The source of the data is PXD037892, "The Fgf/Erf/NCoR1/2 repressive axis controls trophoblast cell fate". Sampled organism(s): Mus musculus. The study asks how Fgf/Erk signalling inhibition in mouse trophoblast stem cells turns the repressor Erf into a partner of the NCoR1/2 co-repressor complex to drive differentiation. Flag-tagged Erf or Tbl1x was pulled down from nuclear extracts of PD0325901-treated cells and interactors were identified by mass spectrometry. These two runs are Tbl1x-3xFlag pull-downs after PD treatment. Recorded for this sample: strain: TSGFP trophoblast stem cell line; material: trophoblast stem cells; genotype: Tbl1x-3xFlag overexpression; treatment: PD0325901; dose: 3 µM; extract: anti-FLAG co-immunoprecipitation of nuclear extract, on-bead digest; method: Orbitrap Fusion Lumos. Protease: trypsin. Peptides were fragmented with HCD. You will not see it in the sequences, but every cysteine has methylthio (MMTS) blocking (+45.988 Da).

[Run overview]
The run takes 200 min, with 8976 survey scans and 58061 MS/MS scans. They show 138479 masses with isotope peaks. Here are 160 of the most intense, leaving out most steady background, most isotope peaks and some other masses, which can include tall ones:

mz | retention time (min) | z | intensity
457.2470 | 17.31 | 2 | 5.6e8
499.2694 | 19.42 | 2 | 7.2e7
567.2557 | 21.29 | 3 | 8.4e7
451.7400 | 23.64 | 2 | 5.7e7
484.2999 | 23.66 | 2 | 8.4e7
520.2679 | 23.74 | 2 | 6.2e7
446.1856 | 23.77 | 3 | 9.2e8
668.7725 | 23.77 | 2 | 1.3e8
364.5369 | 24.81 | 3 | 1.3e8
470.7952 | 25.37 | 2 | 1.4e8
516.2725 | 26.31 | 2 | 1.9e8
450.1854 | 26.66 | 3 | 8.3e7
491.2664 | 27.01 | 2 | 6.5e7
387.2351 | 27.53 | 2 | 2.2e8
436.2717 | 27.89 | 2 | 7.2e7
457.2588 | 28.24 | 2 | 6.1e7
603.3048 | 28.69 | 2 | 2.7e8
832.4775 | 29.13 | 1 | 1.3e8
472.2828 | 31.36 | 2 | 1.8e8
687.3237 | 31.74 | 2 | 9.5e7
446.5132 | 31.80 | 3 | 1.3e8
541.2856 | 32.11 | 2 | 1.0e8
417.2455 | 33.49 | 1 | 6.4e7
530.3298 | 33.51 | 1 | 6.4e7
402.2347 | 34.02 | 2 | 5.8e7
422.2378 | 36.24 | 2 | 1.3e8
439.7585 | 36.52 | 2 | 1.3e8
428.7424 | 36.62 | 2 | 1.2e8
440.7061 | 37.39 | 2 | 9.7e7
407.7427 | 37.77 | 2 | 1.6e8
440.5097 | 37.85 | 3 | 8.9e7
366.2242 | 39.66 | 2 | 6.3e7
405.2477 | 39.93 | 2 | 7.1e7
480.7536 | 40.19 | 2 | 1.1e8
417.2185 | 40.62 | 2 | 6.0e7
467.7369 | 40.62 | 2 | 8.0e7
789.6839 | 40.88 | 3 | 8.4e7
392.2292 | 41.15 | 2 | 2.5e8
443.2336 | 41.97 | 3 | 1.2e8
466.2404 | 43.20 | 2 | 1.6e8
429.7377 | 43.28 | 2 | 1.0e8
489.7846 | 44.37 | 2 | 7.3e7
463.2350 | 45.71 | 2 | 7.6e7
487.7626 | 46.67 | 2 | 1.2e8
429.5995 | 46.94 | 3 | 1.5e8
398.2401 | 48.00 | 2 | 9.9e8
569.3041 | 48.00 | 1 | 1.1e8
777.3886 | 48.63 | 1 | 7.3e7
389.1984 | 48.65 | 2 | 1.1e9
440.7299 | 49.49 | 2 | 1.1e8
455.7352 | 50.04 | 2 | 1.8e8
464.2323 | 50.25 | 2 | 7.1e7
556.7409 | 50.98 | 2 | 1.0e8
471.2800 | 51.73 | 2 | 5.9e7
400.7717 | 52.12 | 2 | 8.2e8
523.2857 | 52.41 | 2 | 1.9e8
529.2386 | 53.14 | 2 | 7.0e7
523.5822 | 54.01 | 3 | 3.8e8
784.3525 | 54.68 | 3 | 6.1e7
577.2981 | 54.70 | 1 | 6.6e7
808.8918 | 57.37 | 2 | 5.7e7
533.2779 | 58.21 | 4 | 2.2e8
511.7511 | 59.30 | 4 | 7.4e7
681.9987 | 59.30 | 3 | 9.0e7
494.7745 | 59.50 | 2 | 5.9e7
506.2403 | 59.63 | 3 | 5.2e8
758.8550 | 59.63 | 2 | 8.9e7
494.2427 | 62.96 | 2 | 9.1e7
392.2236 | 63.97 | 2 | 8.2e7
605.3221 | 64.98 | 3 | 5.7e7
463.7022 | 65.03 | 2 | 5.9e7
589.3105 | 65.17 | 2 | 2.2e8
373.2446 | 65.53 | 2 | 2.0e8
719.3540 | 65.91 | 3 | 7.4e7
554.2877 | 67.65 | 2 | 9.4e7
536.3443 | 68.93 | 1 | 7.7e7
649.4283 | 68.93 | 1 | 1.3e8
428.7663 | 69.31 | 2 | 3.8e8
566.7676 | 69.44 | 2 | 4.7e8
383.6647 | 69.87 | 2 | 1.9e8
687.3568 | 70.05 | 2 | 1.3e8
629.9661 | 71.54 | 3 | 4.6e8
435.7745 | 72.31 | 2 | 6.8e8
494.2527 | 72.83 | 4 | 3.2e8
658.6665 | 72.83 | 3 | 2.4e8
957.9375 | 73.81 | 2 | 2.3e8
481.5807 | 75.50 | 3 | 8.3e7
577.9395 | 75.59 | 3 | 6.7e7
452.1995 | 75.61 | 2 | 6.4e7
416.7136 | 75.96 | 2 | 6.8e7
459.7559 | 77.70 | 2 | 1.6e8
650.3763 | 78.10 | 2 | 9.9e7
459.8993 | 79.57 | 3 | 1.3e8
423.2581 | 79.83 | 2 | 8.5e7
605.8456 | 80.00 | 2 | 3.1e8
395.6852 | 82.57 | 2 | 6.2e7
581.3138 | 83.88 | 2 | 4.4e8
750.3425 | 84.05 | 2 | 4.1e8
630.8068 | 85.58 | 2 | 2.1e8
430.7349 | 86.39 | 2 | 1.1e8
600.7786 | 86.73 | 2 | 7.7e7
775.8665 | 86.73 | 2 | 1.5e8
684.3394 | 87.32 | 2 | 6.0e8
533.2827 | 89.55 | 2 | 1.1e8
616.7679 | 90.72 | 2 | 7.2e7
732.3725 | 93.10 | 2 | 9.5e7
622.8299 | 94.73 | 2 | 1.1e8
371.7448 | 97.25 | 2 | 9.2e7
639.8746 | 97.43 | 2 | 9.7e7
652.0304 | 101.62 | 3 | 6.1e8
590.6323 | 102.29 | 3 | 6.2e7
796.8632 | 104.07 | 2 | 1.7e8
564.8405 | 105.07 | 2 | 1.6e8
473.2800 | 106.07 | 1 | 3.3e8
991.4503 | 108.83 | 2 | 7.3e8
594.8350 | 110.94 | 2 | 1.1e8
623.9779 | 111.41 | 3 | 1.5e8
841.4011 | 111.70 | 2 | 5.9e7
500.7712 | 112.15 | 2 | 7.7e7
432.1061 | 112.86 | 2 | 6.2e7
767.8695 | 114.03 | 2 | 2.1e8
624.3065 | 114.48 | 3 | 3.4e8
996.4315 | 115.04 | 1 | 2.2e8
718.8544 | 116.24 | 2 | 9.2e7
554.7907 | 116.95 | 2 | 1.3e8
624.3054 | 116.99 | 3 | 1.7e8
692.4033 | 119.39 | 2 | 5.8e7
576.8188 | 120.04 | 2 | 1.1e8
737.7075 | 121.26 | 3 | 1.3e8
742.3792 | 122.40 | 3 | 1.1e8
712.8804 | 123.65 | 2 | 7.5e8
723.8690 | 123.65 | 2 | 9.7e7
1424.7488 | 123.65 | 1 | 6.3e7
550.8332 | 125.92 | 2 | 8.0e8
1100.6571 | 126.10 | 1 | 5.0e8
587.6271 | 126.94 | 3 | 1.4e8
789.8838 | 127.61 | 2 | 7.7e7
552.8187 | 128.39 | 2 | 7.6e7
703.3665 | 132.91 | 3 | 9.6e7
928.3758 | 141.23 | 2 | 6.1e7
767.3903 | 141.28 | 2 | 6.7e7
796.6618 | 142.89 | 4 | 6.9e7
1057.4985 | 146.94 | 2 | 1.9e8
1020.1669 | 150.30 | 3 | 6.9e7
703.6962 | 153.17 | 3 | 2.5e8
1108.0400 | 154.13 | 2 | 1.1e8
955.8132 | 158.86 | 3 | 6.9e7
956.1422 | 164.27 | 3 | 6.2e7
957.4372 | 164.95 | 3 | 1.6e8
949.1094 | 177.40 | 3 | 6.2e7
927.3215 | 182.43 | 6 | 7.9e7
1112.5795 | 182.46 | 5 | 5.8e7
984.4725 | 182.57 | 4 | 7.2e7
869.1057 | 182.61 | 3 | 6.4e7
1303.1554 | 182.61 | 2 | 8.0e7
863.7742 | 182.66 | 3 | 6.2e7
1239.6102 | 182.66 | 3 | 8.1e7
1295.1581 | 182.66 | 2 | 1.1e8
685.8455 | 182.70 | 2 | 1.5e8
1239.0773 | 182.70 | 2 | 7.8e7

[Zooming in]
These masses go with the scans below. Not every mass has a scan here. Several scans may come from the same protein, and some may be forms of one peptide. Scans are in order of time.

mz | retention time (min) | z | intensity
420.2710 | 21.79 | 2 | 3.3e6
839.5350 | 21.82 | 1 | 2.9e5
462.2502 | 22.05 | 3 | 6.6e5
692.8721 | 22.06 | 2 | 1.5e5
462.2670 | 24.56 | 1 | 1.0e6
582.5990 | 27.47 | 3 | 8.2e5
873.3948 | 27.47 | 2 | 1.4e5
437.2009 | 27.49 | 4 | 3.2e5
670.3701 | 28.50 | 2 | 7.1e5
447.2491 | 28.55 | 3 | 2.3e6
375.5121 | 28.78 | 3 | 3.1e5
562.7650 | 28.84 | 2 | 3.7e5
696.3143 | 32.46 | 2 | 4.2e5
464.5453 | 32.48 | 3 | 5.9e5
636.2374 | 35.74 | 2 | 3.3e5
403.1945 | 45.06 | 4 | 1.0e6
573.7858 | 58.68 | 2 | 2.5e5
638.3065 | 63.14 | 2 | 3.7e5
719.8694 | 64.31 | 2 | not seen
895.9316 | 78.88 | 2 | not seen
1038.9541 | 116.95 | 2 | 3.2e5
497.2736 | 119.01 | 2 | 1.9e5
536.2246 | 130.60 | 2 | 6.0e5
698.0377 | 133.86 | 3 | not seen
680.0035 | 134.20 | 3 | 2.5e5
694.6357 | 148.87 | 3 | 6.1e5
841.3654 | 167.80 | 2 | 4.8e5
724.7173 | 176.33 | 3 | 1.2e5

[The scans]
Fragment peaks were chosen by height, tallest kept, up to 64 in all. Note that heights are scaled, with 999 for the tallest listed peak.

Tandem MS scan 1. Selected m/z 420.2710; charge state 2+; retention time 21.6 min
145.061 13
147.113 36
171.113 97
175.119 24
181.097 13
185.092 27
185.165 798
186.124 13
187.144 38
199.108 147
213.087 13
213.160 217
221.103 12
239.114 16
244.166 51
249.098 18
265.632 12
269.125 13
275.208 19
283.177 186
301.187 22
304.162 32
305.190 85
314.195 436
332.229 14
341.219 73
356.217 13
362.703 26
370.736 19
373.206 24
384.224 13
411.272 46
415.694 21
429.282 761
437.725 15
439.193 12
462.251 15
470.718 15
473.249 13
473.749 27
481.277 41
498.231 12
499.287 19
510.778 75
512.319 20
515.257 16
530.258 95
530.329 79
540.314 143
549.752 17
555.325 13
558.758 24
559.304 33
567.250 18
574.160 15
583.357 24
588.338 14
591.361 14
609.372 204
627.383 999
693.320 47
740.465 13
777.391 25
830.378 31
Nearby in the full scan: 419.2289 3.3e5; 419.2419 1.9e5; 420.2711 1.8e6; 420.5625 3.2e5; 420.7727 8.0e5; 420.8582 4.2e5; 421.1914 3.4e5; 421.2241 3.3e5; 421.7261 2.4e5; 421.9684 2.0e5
Fragment annotation:
147.113,y1
171.113,int PT-CO
181.097,int PT-H2O
185.165,a2
186.124,int GK
199.108,int PT
213.160,b2
275.208,y2
283.177,int PGK
305.190,y6-H2O++
314.195,y6++
332.229,y3
370.736,y7++
384.224,int TPGK
411.272,y4-H2O
429.282,y4
481.277,int PTPGK
512.319,y5-H2O
530.329,y5
609.372,y6-H2O
627.383,y6
740.465,y7
Candidate sequences: {"VIPTPGKK": "90%"}

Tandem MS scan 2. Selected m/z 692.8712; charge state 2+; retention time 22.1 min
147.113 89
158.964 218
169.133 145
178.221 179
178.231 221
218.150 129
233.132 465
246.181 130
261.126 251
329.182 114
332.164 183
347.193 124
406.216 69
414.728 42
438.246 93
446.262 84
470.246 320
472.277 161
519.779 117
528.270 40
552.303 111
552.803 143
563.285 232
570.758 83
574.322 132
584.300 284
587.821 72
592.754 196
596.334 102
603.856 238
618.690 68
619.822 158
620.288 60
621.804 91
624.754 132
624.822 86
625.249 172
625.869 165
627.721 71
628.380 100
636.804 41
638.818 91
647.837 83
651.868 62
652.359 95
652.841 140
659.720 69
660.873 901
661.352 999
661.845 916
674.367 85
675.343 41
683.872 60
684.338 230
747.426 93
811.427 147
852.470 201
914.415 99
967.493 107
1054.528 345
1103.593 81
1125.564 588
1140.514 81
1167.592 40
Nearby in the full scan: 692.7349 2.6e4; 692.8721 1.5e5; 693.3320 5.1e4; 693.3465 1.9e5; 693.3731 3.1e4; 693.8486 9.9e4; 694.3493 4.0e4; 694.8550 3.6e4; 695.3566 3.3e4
Fragment annotation:
147.113,y1
218.150,y2
329.182,y3-H2O
347.193,y3
406.216,b7++
446.262,y4
470.246,b8++
519.779,b9++
574.322,y5
584.300,b10++
619.822,b11++
660.873,precursor-CH4SO++
674.367,b6
683.872,precursor-H2O++
747.426,b7-CH4SO
811.427,b7
1103.593,b10-CH4SO
1167.592,b10
Candidate sequences: {"RTGM(+15.99)VIHQVEAK": "99%"}
From: Spindlin-1 (Spin1, Q61142)
Likely co-fragmented peptide: M(+15.99)IASDSHRPEVK (2+, m/z 693.35): y2 246.181, b2 261.126, b3 332.164, y4 472.277, y5 628.380, y7 852.470, b8 914.415, y8 967.493, y9 1054.528, y10 1125.564, b10 1140.514

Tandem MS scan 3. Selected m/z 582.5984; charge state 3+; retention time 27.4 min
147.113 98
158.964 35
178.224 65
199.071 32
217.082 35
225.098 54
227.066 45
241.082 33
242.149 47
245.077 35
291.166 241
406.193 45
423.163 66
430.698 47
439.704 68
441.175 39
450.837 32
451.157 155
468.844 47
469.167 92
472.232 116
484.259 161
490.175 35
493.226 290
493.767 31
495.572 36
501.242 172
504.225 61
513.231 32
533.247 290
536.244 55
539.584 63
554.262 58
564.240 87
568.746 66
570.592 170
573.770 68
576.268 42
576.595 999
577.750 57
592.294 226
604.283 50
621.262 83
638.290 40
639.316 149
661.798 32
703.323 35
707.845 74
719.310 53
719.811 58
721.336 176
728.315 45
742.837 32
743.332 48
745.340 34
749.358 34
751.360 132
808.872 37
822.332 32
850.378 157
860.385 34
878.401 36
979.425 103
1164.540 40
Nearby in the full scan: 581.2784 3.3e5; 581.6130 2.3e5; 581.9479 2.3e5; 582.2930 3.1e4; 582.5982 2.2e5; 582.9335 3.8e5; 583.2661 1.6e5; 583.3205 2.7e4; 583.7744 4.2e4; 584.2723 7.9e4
Fragment annotation:
147.113,y1
217.082,a2
225.098,int SH
227.066,b2-H2O
245.077,b2
291.166,y3
406.193,y4
439.704,b8-H2O++
441.175,a4
451.157,b4-H2O
469.167,b4
472.232,y13+++
493.226,y5
501.242,y14+++
504.225,b9-H2O++
513.231,b9++
539.584,y15+++
554.262,y10++
564.240,b5-H2O
568.746,b10-H2O++
573.770,y11-H2O++
576.595,precursor-H2O+++
577.750,b10++
592.294,y6
621.262,b6-H2O
639.316,y12++
661.798,b12-H2O++
703.323,y7-H2O
707.845,y13++
719.310,b13-H2O++
719.811,b13-H2O++ iso1
721.336,y7
728.315,b13++
749.358,b7-H2O
751.360,y14++
808.872,y15++
850.378,y8
878.401,b8-H2O
979.425,y9
1164.540,y11
Candidate sequences: {"EDSHIGKEEEVSDGSK": "99%"}
From: Histone-lysine N-methyltransferase SETD2 (Setd2, E9Q5F9)

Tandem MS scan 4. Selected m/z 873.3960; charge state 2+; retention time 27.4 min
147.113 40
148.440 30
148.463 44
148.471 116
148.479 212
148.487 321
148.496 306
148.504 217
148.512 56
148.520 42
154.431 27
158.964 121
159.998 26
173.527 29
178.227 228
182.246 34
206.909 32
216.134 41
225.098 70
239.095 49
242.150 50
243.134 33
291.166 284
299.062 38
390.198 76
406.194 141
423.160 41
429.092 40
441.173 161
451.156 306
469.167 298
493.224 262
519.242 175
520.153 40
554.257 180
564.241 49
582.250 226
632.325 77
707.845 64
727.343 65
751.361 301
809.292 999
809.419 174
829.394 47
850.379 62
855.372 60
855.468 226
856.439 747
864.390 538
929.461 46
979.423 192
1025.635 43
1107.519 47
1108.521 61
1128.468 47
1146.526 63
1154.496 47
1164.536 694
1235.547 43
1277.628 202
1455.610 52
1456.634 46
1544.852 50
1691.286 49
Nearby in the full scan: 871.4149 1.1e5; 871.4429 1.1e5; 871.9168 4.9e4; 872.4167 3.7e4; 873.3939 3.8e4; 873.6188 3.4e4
The same neutral mass as scan 3, at another charge and at about the same time. Recurring here: scan 3's y4, y5, y8, y9, y10++, y11, y13++ and y14++.
Fragment annotation:
147.113,y1
216.134,y2-H2O
225.098,int SH
291.166,y3
406.194,y4
441.173,a4
451.156,b4-H2O
469.167,b4
493.224,y5
554.257,y10++
564.241,b5-H2O
582.250,b5
707.845,y13++
751.361,y14++
850.379,y8
864.390,precursor-H2O++
979.423,y9
1107.519,y10
1108.521,y10 iso1
1146.526,y11-H2O
1154.496,b10
1164.536,y11
1235.547,b11-H2O
1277.628,y12
1455.610,b13
Candidate sequences: {"EDSHIGKEEEVSDGSK": "99%"}
From: Histone-lysine N-methyltransferase SETD2 (Setd2, E9Q5F9)

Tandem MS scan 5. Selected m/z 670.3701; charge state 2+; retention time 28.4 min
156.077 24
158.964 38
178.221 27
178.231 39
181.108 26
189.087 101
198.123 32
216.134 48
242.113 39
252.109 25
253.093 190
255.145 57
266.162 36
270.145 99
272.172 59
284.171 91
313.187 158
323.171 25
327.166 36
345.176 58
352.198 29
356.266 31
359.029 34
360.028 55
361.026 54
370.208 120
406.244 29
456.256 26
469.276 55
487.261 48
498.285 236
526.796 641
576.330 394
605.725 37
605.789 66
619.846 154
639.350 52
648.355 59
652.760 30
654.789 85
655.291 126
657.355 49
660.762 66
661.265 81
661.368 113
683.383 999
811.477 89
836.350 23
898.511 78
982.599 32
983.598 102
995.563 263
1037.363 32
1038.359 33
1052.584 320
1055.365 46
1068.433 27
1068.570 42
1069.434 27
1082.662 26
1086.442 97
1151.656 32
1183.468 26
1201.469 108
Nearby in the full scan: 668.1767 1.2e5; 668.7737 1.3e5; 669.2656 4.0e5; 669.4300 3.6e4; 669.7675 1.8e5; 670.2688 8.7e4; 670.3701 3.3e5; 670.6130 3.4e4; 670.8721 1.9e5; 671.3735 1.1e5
Fragment annotation:
189.087,b2
198.123,int SK-H2O
216.134,int SK
242.113,int GPS
255.145,y2-NH3
270.145,b3-H2O
272.172,y2
313.187,int PSK
327.166,b4-H2O
345.176,b4
370.208,int GPSK
406.244,y7++
487.261,y4
498.285,y9++
526.796,y10++
576.330,y11++
619.846,y12++
639.350,b7-H2O
657.355,b7
661.368,precursor-H2O++
683.383,y6
811.477,y7
898.511,y8
995.563,y9
1052.584,y10
1068.570,b11
1151.656,y11
Candidate sequences: {"TSVGPSKPVSQPR": "99%"}
From: Spindlin-1 (Spin1, Q61142)

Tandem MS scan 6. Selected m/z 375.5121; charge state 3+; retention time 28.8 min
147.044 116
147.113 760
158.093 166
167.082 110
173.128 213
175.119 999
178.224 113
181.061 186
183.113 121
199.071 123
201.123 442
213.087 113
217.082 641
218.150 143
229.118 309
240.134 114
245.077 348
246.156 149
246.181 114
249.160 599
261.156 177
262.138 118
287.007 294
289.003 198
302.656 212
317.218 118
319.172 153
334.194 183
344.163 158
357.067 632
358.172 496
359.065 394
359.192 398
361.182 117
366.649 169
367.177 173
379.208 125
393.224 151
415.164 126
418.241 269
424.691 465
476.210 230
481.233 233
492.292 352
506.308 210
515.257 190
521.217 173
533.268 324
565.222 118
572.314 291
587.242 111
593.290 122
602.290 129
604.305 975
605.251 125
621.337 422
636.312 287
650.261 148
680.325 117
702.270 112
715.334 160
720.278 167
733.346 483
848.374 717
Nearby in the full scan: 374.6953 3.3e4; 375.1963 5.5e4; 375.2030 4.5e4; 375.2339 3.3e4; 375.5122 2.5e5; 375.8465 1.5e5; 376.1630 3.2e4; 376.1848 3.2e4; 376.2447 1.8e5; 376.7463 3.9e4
Fragment annotation:
147.113,y1
249.160,a2
262.138,y2
302.656,y5++
358.172,y6-H2O++
367.177,y6++
418.241,y3
424.691,y7++
481.233,y8++
515.257,y4-H2O
533.268,y4
604.305,y5
715.334,y6-H2O
733.346,y6
848.374,y7
Candidate sequences: {"YLDEADRDK": "99%"}
From: High mobility group protein 20A (Hmg20a, Q9DC33)

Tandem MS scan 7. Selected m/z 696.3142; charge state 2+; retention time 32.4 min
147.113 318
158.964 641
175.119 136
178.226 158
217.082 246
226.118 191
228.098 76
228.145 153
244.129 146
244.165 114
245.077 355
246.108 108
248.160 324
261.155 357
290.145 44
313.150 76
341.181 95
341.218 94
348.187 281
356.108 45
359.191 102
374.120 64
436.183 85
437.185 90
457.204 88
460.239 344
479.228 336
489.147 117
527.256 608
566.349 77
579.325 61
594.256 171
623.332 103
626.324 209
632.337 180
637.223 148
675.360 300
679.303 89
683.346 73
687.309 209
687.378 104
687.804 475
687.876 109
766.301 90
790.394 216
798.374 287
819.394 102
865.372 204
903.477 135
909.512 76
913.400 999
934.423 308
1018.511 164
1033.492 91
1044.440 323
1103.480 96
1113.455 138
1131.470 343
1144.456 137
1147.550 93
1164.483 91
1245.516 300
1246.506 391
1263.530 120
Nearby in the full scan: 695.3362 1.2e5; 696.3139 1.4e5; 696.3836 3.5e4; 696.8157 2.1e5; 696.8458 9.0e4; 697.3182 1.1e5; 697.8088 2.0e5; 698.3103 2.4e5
Fragment annotation:
147.113,y1
228.145,b2
244.129,y2-NH3
261.155,y2
348.187,y3
457.204,b9++
479.228,y4
527.256,b5
594.256,y5
626.324,b6
683.346,b7
687.309,precursor-H2O++
687.804,precursor-NH3++
766.301,y7
798.374,b8
865.372,y8
913.400,b9
1044.440,b10
1103.480,a11
1113.455,b11-H2O
1131.470,b11
1164.483,y11
1245.516,b12
Candidate sequences: {"RAPSDVGDDMSNK": "99%"}
From: Syndecan-4 (Sdc4, O35988)

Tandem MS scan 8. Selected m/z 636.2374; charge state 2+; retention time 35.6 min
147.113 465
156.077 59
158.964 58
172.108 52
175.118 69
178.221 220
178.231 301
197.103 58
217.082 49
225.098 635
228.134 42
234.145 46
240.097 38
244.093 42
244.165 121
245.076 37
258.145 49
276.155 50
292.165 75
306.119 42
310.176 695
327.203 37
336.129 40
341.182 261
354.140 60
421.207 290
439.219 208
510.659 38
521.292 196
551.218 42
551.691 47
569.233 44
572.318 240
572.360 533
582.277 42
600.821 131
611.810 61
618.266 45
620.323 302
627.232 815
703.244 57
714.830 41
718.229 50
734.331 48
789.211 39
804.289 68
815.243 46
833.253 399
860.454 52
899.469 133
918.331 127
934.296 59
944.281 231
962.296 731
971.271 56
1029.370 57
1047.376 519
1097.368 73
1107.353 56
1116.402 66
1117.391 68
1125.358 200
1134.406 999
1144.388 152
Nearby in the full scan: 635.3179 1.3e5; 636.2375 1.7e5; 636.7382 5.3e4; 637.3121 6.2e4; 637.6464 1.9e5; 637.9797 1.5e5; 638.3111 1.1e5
Fragment annotation:
147.113,y1
197.103,a2
217.082,int SE
225.098,b2
244.093,int EN
245.076,int DE
292.165,y2-H2O
310.176,y2
336.129,b3-H2O
354.140,b3
421.207,y3-H2O
439.219,y3
551.218,b5-H2O
569.233,b5
627.232,precursor-H2O++
703.244,y5
718.229,b6
804.289,y6
815.243,b7-H2O
833.253,b7
918.331,y7
934.296,a8
944.281,b8-H2O
962.296,b8
1029.370,y8-H2O
1047.376,y8
1097.368,a9
1107.353,b9-H2O
1116.402,y9-H2O
1125.358,b9
1134.406,y9
Candidate sequences: {"HSENTCDEYK": "99%"}
From: Histone-lysine N-methyltransferase SETD2 (Setd2, E9Q5F9)

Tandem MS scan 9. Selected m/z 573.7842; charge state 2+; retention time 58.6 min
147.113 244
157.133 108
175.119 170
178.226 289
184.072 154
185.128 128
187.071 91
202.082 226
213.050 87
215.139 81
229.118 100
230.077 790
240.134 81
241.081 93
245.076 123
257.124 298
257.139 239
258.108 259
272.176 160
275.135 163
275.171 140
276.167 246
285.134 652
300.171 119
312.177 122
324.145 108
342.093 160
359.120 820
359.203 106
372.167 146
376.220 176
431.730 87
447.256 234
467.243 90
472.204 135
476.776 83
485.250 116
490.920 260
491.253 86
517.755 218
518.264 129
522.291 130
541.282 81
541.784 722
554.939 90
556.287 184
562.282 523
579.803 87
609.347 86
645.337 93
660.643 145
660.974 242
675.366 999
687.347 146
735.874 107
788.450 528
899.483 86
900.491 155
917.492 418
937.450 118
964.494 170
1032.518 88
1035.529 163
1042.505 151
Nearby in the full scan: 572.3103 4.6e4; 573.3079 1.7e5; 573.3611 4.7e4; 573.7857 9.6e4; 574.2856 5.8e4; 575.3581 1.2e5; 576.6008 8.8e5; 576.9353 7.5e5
Fragment annotation:
147.113,y1
187.071,int DA
202.082,a2
213.050,b2-NH3
229.118,int ID
230.077,b2
245.076,int DE
275.171,y2
342.093,b3-NH3
359.120,b3
376.220,y3
447.256,y4
472.204,b4
562.282,y5
675.366,y6
788.450,y7
899.483,y8-H2O
917.492,y8
1032.518,y9
Candidate sequences: {"NDEIIDATQK": "99%"}
From: Histone-lysine N-methyltransferase SETD2 (Setd2, E9Q5F9)

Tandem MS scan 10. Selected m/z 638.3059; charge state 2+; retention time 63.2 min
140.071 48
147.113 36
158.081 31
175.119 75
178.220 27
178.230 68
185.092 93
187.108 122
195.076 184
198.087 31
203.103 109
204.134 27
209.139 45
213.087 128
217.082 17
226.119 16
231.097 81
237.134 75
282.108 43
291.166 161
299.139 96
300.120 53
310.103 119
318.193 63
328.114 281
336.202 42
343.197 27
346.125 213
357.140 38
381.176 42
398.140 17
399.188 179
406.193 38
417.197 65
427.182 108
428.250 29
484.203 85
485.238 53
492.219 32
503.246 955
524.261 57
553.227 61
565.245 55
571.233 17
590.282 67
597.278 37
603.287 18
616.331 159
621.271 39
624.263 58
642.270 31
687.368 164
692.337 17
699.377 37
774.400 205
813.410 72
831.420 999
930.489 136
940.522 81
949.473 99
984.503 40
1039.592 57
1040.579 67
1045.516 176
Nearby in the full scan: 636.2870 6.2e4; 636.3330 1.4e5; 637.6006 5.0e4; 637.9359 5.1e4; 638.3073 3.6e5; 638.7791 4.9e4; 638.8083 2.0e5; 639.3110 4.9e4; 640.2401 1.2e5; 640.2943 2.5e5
Fragment annotation:
147.113,y1
187.108,y2-NH3
203.103,a2
204.134,y2
213.087,b2-H2O
217.082,int TD
231.097,b2
282.108,int PDS-H2O
291.166,y3
300.120,int PDS
328.114,b3-H2O
346.125,b3
357.140,int PDSG
406.193,y4
427.182,b4-H2O
484.203,b5-H2O
485.238,y5-H2O
503.246,y5
571.233,b6-H2O
616.331,y6
642.270,b7-H2O
687.368,y7
774.400,y8
813.410,y9-H2O
831.420,y9
930.489,y10
1045.516,y11
Candidate sequences: {"ETDVGSALPDSGK": "99%"}
From: Histone-lysine N-methyltransferase SETD2 (Setd2, E9Q5F9)

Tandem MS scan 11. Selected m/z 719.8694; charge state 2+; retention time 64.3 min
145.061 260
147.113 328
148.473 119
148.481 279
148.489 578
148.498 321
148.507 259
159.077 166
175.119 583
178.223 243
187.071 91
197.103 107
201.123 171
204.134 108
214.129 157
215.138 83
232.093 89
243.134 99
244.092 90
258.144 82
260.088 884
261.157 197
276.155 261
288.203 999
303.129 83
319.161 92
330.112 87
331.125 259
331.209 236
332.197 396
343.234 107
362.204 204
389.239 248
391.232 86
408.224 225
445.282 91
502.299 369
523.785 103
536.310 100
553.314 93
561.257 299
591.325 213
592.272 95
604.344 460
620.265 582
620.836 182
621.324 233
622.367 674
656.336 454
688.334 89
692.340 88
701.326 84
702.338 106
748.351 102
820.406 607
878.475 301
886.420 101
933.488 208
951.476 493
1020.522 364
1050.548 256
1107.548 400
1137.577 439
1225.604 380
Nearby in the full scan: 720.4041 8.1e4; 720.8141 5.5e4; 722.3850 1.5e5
Fragment annotation:
175.119,y1
197.103,b2-NH3
214.129,b2
553.314,b5
561.257,y4
878.475,b8
886.420,y7
1225.604,y10
Candidate sequences: {"GRPEIPLDEEQR": "90%"}
From: Histone-lysine N-methyltransferase SETD2 (Setd2, E9Q5F9)

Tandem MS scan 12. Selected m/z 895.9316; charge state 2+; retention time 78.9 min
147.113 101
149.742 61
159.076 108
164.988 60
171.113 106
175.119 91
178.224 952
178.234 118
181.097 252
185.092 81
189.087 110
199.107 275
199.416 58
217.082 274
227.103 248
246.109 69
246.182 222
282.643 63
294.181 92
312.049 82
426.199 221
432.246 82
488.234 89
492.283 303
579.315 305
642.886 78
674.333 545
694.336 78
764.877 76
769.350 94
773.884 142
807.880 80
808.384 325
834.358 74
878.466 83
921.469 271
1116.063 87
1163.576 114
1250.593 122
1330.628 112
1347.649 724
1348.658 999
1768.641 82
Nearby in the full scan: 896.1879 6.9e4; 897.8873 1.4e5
Fragment annotation:
147.113,y1
159.076,b2
171.113,int PT-CO
181.097,int PT-H2O
185.092,int SP
199.107,int PT
246.109,b3
294.181,y2
426.199,b5-H2O
492.283,y4
579.315,y5
674.333,y12++
694.336,y6
764.877,y14-NH3++
808.384,y7
921.469,y8
1163.576,y10
1250.593,y11
1330.628,y12-NH3
1347.649,y12
1348.658,y12 iso1
Candidate sequences: {"TGSPTPSNQLNDSPTFK": "99%"}
From: Histone-lysine N-methyltransferase SETD2 (Setd2, E9Q5F9)

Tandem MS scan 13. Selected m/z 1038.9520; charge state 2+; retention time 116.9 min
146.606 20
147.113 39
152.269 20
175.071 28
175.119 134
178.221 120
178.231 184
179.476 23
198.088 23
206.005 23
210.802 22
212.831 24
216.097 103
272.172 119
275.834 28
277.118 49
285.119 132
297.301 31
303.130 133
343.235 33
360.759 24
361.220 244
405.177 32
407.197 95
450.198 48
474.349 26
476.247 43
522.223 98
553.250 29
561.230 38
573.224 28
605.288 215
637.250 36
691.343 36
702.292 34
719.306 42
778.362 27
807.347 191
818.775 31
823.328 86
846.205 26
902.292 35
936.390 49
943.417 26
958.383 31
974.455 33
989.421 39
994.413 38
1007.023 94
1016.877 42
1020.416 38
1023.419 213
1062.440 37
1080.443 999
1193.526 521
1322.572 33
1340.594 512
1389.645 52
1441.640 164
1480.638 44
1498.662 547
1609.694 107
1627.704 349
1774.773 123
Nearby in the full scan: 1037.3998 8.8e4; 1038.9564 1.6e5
Fragment annotation:
175.071,b2
175.119,y1
198.088,int SQ-H2O
216.097,int SQ
277.118,int FE
285.119,b3-H2O
303.130,b3
361.220,y3
405.177,int QFE
450.198,b4
476.247,y4
561.230,b5-H2O
605.288,y5
807.347,y7
936.390,y8
1023.419,y9
1062.440,y10-H2O
1080.443,y10
1193.526,y11
1322.572,y12-H2O
1340.594,y12
1441.640,y13
1498.662,y14
1609.694,y15-H2O
1627.704,y15
1774.773,y16
Candidate sequences: {"SSQFEGTFLGSESDEDSVR": "99%"}
From: Histone-lysine N-methyltransferase SETD2 (Setd2, E9Q5F9)

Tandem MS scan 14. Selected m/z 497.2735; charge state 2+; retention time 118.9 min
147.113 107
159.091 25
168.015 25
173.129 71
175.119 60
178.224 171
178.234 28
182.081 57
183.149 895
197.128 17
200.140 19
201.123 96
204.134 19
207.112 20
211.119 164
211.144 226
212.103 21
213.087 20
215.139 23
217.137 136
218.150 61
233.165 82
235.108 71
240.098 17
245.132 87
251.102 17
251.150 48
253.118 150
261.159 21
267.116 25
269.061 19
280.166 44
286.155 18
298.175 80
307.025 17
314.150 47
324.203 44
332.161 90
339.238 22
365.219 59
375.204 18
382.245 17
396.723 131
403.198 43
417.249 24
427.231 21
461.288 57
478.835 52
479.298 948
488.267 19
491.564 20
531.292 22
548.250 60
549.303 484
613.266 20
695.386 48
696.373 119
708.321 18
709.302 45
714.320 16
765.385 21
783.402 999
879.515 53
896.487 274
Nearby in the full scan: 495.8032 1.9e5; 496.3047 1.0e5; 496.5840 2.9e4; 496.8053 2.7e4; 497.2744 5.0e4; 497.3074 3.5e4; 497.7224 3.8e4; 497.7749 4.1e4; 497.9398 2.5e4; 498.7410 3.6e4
Fragment annotation:
147.113,y1
183.149,a2
200.140,y2-H2O
201.123,y2-NH3
207.112,int SF-CO
211.144,b2
218.150,y2
235.108,int SF
280.166,b3-H2O
298.175,b3
314.150,int SFP-H2O
332.161,int SFP
365.219,y3
403.198,int PSFA
427.231,b4-H2O
488.267,precursor-H2O++
531.292,y5-H2O
549.303,y5
696.373,y6
765.385,y7-H2O
783.402,y7
896.487,y8
Candidate sequences: {"PISFPSFAK": "99%"}
From: E3 SUMO-protein ligase ZNF451 (Znf451, Q8C0P7)

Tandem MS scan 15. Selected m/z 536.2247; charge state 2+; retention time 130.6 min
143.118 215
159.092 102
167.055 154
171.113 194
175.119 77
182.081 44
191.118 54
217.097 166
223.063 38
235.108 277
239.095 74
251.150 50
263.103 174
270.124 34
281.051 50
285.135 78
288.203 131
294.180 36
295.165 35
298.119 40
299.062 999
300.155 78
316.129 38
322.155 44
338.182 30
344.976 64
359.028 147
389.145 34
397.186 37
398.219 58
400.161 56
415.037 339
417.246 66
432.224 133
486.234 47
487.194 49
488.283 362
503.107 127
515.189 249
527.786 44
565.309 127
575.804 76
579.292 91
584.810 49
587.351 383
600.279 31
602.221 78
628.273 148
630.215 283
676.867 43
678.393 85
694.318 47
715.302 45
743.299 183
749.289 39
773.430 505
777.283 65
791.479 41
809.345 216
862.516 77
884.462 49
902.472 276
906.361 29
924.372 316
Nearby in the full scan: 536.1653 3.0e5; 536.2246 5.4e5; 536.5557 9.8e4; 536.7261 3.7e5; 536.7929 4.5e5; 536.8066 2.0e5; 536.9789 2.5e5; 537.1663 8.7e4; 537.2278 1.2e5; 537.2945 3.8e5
Fragment annotation:
182.081,y1
235.108,a2
263.103,b2
295.165,y2
389.145,b6++
432.224,y3
579.292,y4
694.318,y5
749.289,a6
777.283,b6
809.345,y6
906.361,y7-H2O
924.372,y7
Candidate sequences: {"FDDDFHIY": "99%"}
From: Spindlin-1 (Spin1, Q61142) (or a close relative)

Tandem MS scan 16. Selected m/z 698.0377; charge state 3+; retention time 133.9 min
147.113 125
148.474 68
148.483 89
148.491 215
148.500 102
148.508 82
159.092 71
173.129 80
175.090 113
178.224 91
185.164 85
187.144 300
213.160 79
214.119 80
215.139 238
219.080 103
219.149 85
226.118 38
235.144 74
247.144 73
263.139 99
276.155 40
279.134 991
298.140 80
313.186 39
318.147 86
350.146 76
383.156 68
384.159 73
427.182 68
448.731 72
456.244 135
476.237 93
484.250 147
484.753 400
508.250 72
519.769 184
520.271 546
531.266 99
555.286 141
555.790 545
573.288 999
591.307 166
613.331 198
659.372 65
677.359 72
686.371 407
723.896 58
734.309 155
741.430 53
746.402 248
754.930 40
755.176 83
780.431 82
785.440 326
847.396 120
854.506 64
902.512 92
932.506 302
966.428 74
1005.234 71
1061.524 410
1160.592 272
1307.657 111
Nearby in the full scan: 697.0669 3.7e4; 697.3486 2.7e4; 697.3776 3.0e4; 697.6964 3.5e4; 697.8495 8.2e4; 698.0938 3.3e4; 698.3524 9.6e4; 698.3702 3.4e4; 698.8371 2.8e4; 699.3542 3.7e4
Fragment annotation:
147.113,y1
187.144,a2
215.139,b2
276.155,y2
298.140,int PAE
350.146,int PHD
427.182,int PAEE
476.237,y4
531.266,b10++
573.288,y5
677.359,b6
686.371,y6
785.440,y7
932.506,y8
1061.524,b10
1160.592,b11
1307.657,b12
Candidate sequences: {"TILPHDPTADVFVIPAEEK": "99%"}
From: Ribosome biogenesis protein BRX1 homolog (Brix1, Q9DCA5)

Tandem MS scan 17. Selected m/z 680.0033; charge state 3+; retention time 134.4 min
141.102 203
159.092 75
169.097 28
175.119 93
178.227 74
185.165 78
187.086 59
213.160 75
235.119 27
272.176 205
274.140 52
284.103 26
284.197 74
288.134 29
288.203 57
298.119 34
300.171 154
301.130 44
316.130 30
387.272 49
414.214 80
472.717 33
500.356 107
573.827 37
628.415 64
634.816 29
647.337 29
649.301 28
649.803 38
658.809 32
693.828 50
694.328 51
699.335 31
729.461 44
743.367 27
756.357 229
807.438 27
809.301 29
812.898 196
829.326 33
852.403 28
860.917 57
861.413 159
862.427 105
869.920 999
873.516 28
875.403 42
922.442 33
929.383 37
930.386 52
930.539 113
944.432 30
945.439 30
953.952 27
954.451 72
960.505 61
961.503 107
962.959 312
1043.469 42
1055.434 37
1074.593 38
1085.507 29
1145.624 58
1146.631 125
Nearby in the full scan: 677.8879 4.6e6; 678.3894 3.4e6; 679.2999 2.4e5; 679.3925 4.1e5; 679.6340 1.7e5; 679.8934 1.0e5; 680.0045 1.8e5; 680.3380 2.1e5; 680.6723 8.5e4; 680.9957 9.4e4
Fragment annotation: no assignments
Candidate sequences: no reliable match

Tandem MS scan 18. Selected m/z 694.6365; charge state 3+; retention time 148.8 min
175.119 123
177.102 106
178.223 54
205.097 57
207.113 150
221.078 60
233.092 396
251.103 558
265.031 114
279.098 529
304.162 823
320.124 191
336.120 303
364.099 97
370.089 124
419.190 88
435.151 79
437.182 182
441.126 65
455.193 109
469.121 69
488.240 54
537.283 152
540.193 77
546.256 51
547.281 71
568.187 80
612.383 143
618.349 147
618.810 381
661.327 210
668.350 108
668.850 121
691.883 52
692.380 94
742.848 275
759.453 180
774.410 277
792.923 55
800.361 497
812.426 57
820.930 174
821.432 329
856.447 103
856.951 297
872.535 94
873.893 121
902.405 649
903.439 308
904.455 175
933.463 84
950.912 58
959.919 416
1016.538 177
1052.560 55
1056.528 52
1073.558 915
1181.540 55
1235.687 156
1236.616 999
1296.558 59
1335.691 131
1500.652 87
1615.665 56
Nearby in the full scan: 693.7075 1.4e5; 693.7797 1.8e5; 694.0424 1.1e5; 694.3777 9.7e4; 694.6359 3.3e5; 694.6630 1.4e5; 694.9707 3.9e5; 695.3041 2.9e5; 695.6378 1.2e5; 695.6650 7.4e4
Fragment annotation:
175.119,y1
177.102,int GF-CO
205.097,int GF
251.103,a2
265.031,int DC
279.098,b2
304.162,y2
320.124,int DGF
336.120,b3
364.099,int DCV
419.190,y3
435.151,int DGFD
469.121,int GFDC
537.283,y9++
547.281,y4
618.810,y10++
661.327,y5
668.350,y11++
668.850,y11++ iso1
742.848,y12++
774.410,y6
800.361,y13++
873.893,y14++
902.405,y15++
950.912,y16-H2O++
959.919,y16++
1016.538,y8
1056.528,y9-NH3
1073.558,y9
1236.616,y10
1335.691,y11
Candidate sequences: {"YDGFDCVYGLELNKDER": "99%"}
From: Spindlin-1 (Spin1, Q61142)

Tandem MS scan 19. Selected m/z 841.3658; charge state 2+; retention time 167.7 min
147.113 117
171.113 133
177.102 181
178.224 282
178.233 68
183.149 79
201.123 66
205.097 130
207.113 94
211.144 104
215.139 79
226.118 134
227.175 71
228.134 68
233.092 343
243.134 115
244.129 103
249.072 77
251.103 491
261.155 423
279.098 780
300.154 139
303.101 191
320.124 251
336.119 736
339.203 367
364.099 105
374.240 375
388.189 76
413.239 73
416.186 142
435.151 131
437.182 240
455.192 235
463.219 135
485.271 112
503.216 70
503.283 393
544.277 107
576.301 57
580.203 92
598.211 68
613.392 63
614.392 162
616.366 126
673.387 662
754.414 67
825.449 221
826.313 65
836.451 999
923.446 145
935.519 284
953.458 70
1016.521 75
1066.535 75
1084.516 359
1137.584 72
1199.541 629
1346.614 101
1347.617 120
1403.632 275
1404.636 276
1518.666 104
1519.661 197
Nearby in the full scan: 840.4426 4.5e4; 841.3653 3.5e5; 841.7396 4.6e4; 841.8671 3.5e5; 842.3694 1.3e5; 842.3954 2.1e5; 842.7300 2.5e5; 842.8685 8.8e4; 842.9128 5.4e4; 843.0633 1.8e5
Compared with scan 18, this peptide measures about 400.17 Da lighter. Shared peaks include that scan's b2 and b3. Moved by the same mass: scan 18's y4 to 147.113 (y1 here), y5 to 261.155 (y2 here), y6 to 374.240 (y3 here), y8 to 616.366 (y5 here), y9 to 673.387 (y6 here).
Fragment annotation:
147.113,y1
171.113,int GL
177.102,int GF-CO
205.097,int GF
215.139,int LE-CO
228.134,int LN
243.134,int LE
244.129,y2-NH3
249.072,int CV
251.103,a2
261.155,y2
279.098,b2
300.154,int GLE
320.124,int DGF
336.119,b3
364.099,int DCV
374.240,y3
413.239,int GLEL
435.151,int DGFD
463.219,int YGLE
485.271,y4-H2O
503.283,y4
580.203,b5-H2O
598.211,b5
616.366,y5
673.387,y6
836.451,y7
935.519,y8
1084.516,y9
1199.541,y10
1346.614,y11
1347.617,y11 iso1
1403.632,y12
1404.636,y12 iso1
1518.666,y13
Candidate sequences: {"YDGFDCVYGLELNK": "99%"}
From: Spindlin-1 (Spin1, Q61142)

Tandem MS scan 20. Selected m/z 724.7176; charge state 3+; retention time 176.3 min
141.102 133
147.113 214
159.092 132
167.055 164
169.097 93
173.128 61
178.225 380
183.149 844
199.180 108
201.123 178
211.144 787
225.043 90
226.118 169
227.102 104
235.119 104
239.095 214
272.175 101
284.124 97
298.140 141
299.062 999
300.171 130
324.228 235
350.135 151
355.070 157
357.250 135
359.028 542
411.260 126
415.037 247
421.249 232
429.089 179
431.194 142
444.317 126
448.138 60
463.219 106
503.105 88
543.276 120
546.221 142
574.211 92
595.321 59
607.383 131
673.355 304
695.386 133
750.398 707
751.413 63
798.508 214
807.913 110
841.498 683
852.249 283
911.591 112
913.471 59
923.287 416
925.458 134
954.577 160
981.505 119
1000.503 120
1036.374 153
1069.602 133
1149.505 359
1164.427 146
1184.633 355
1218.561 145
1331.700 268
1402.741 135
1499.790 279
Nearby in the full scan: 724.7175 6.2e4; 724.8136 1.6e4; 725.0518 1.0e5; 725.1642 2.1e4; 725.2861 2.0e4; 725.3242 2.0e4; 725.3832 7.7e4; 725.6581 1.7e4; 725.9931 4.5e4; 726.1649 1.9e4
Fragment annotation:
141.102,int PA-CO
147.113,y1
169.097,int PA
173.128,int LS-CO
183.149,a2
201.123,int LS
211.144,b2
235.119,int PH
284.124,int DPA
324.228,b3
350.135,int SFD
411.260,b4
421.249,y7++
431.194,int FDPA
444.317,y4
463.219,int LSFD
546.221,int PAFDD
607.383,y5
673.355,b6
695.386,int PHYALL
750.398,y13++
807.913,y14++
841.498,y7
954.577,y8
981.505,y17++
1069.602,y9
1184.633,y10
1218.561,b11
1331.700,y11
1402.741,y12
1499.790,y13
Candidate sequences: {"PLLSFDPAFDDLPHYALLK": "99%"}
From: Ribosome biogenesis protein BRX1 homolog (Brix1, Q9DCA5)

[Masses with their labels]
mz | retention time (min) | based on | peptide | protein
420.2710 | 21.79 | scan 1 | VIPTPGKK | -
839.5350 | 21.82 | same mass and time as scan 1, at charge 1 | VIPTPGKK | -
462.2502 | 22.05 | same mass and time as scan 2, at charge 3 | RTGM(+15.99)VIHQVEAK | Spin1
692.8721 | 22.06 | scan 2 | RTGM(+15.99)VIHQVEAK | Spin1
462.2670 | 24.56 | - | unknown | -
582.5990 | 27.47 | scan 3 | EDSHIGKEEEVSDGSK | Setd2
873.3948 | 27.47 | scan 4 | EDSHIGKEEEVSDGSK | Setd2
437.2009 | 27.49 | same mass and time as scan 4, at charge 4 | EDSHIGKEEEVSDGSK | Setd2
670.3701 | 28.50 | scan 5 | TSVGPSKPVSQPR | Spin1
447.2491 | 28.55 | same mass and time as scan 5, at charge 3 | TSVGPSKPVSQPR | Spin1
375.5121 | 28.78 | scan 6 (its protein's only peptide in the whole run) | YLDEADRDK | Hmg20a (rests on one peptide)
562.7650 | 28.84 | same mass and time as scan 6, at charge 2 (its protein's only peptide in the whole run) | YLDEADRDK | Hmg20a (rests on one peptide)
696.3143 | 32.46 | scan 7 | RAPSDVGDDMSNK | Sdc4
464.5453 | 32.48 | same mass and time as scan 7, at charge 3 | RAPSDVGDDMSNK | Sdc4
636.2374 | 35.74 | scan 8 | HSENTCDEYK | Setd2
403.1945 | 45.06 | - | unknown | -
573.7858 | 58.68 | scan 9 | NDEIIDATQK | Setd2
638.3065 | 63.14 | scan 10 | ETDVGSALPDSGK | Setd2
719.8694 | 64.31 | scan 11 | GRPEIPLDEEQR | Setd2
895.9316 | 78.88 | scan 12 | TGSPTPSNQLNDSPTFK | Setd2
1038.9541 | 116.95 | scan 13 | SSQFEGTFLGSESDEDSVR | Setd2
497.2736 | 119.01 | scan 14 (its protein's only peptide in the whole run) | PISFPSFAK | Znf451 (rests on one peptide)
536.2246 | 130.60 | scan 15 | FDDDFHIY | Spin1 (or a close relative)
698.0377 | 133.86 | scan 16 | TILPHDPTADVFVIPAEEK | Brix1
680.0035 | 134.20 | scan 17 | unknown | -
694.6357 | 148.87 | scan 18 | YDGFDCVYGLELNKDER | Spin1
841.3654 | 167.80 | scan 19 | YDGFDCVYGLELNK | Spin1
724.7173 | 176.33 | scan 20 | PLLSFDPAFDDLPHYALLK | Brix1

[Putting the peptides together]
- Scans 2, 5, 15, 18 and 19: 5 peptides of Spindlin-1 (Spin1, Q61142). These scans cover residues 38-50, 91-107, 228-239 and 247-254 of its 262 residues. 1 of the peptides could also come from a close relative.
- Scans 3, 4, 8, 9, 10, 11, 12 and 13: 7 peptides of Histone-lysine N-methyltransferase SETD2 (Setd2, E9Q5F9). These scans cover residues 283-298, 312-330, 612-628, 838-847, 911-923, 956-967 and 1585-1594 of its 2537 residues.
- Scans 16 and 20: 2 peptides of Ribosome biogenesis protein BRX1 homolog (Brix1, Q9DCA5). These scans cover residues 164-182 and 296-314 of its 353 residues.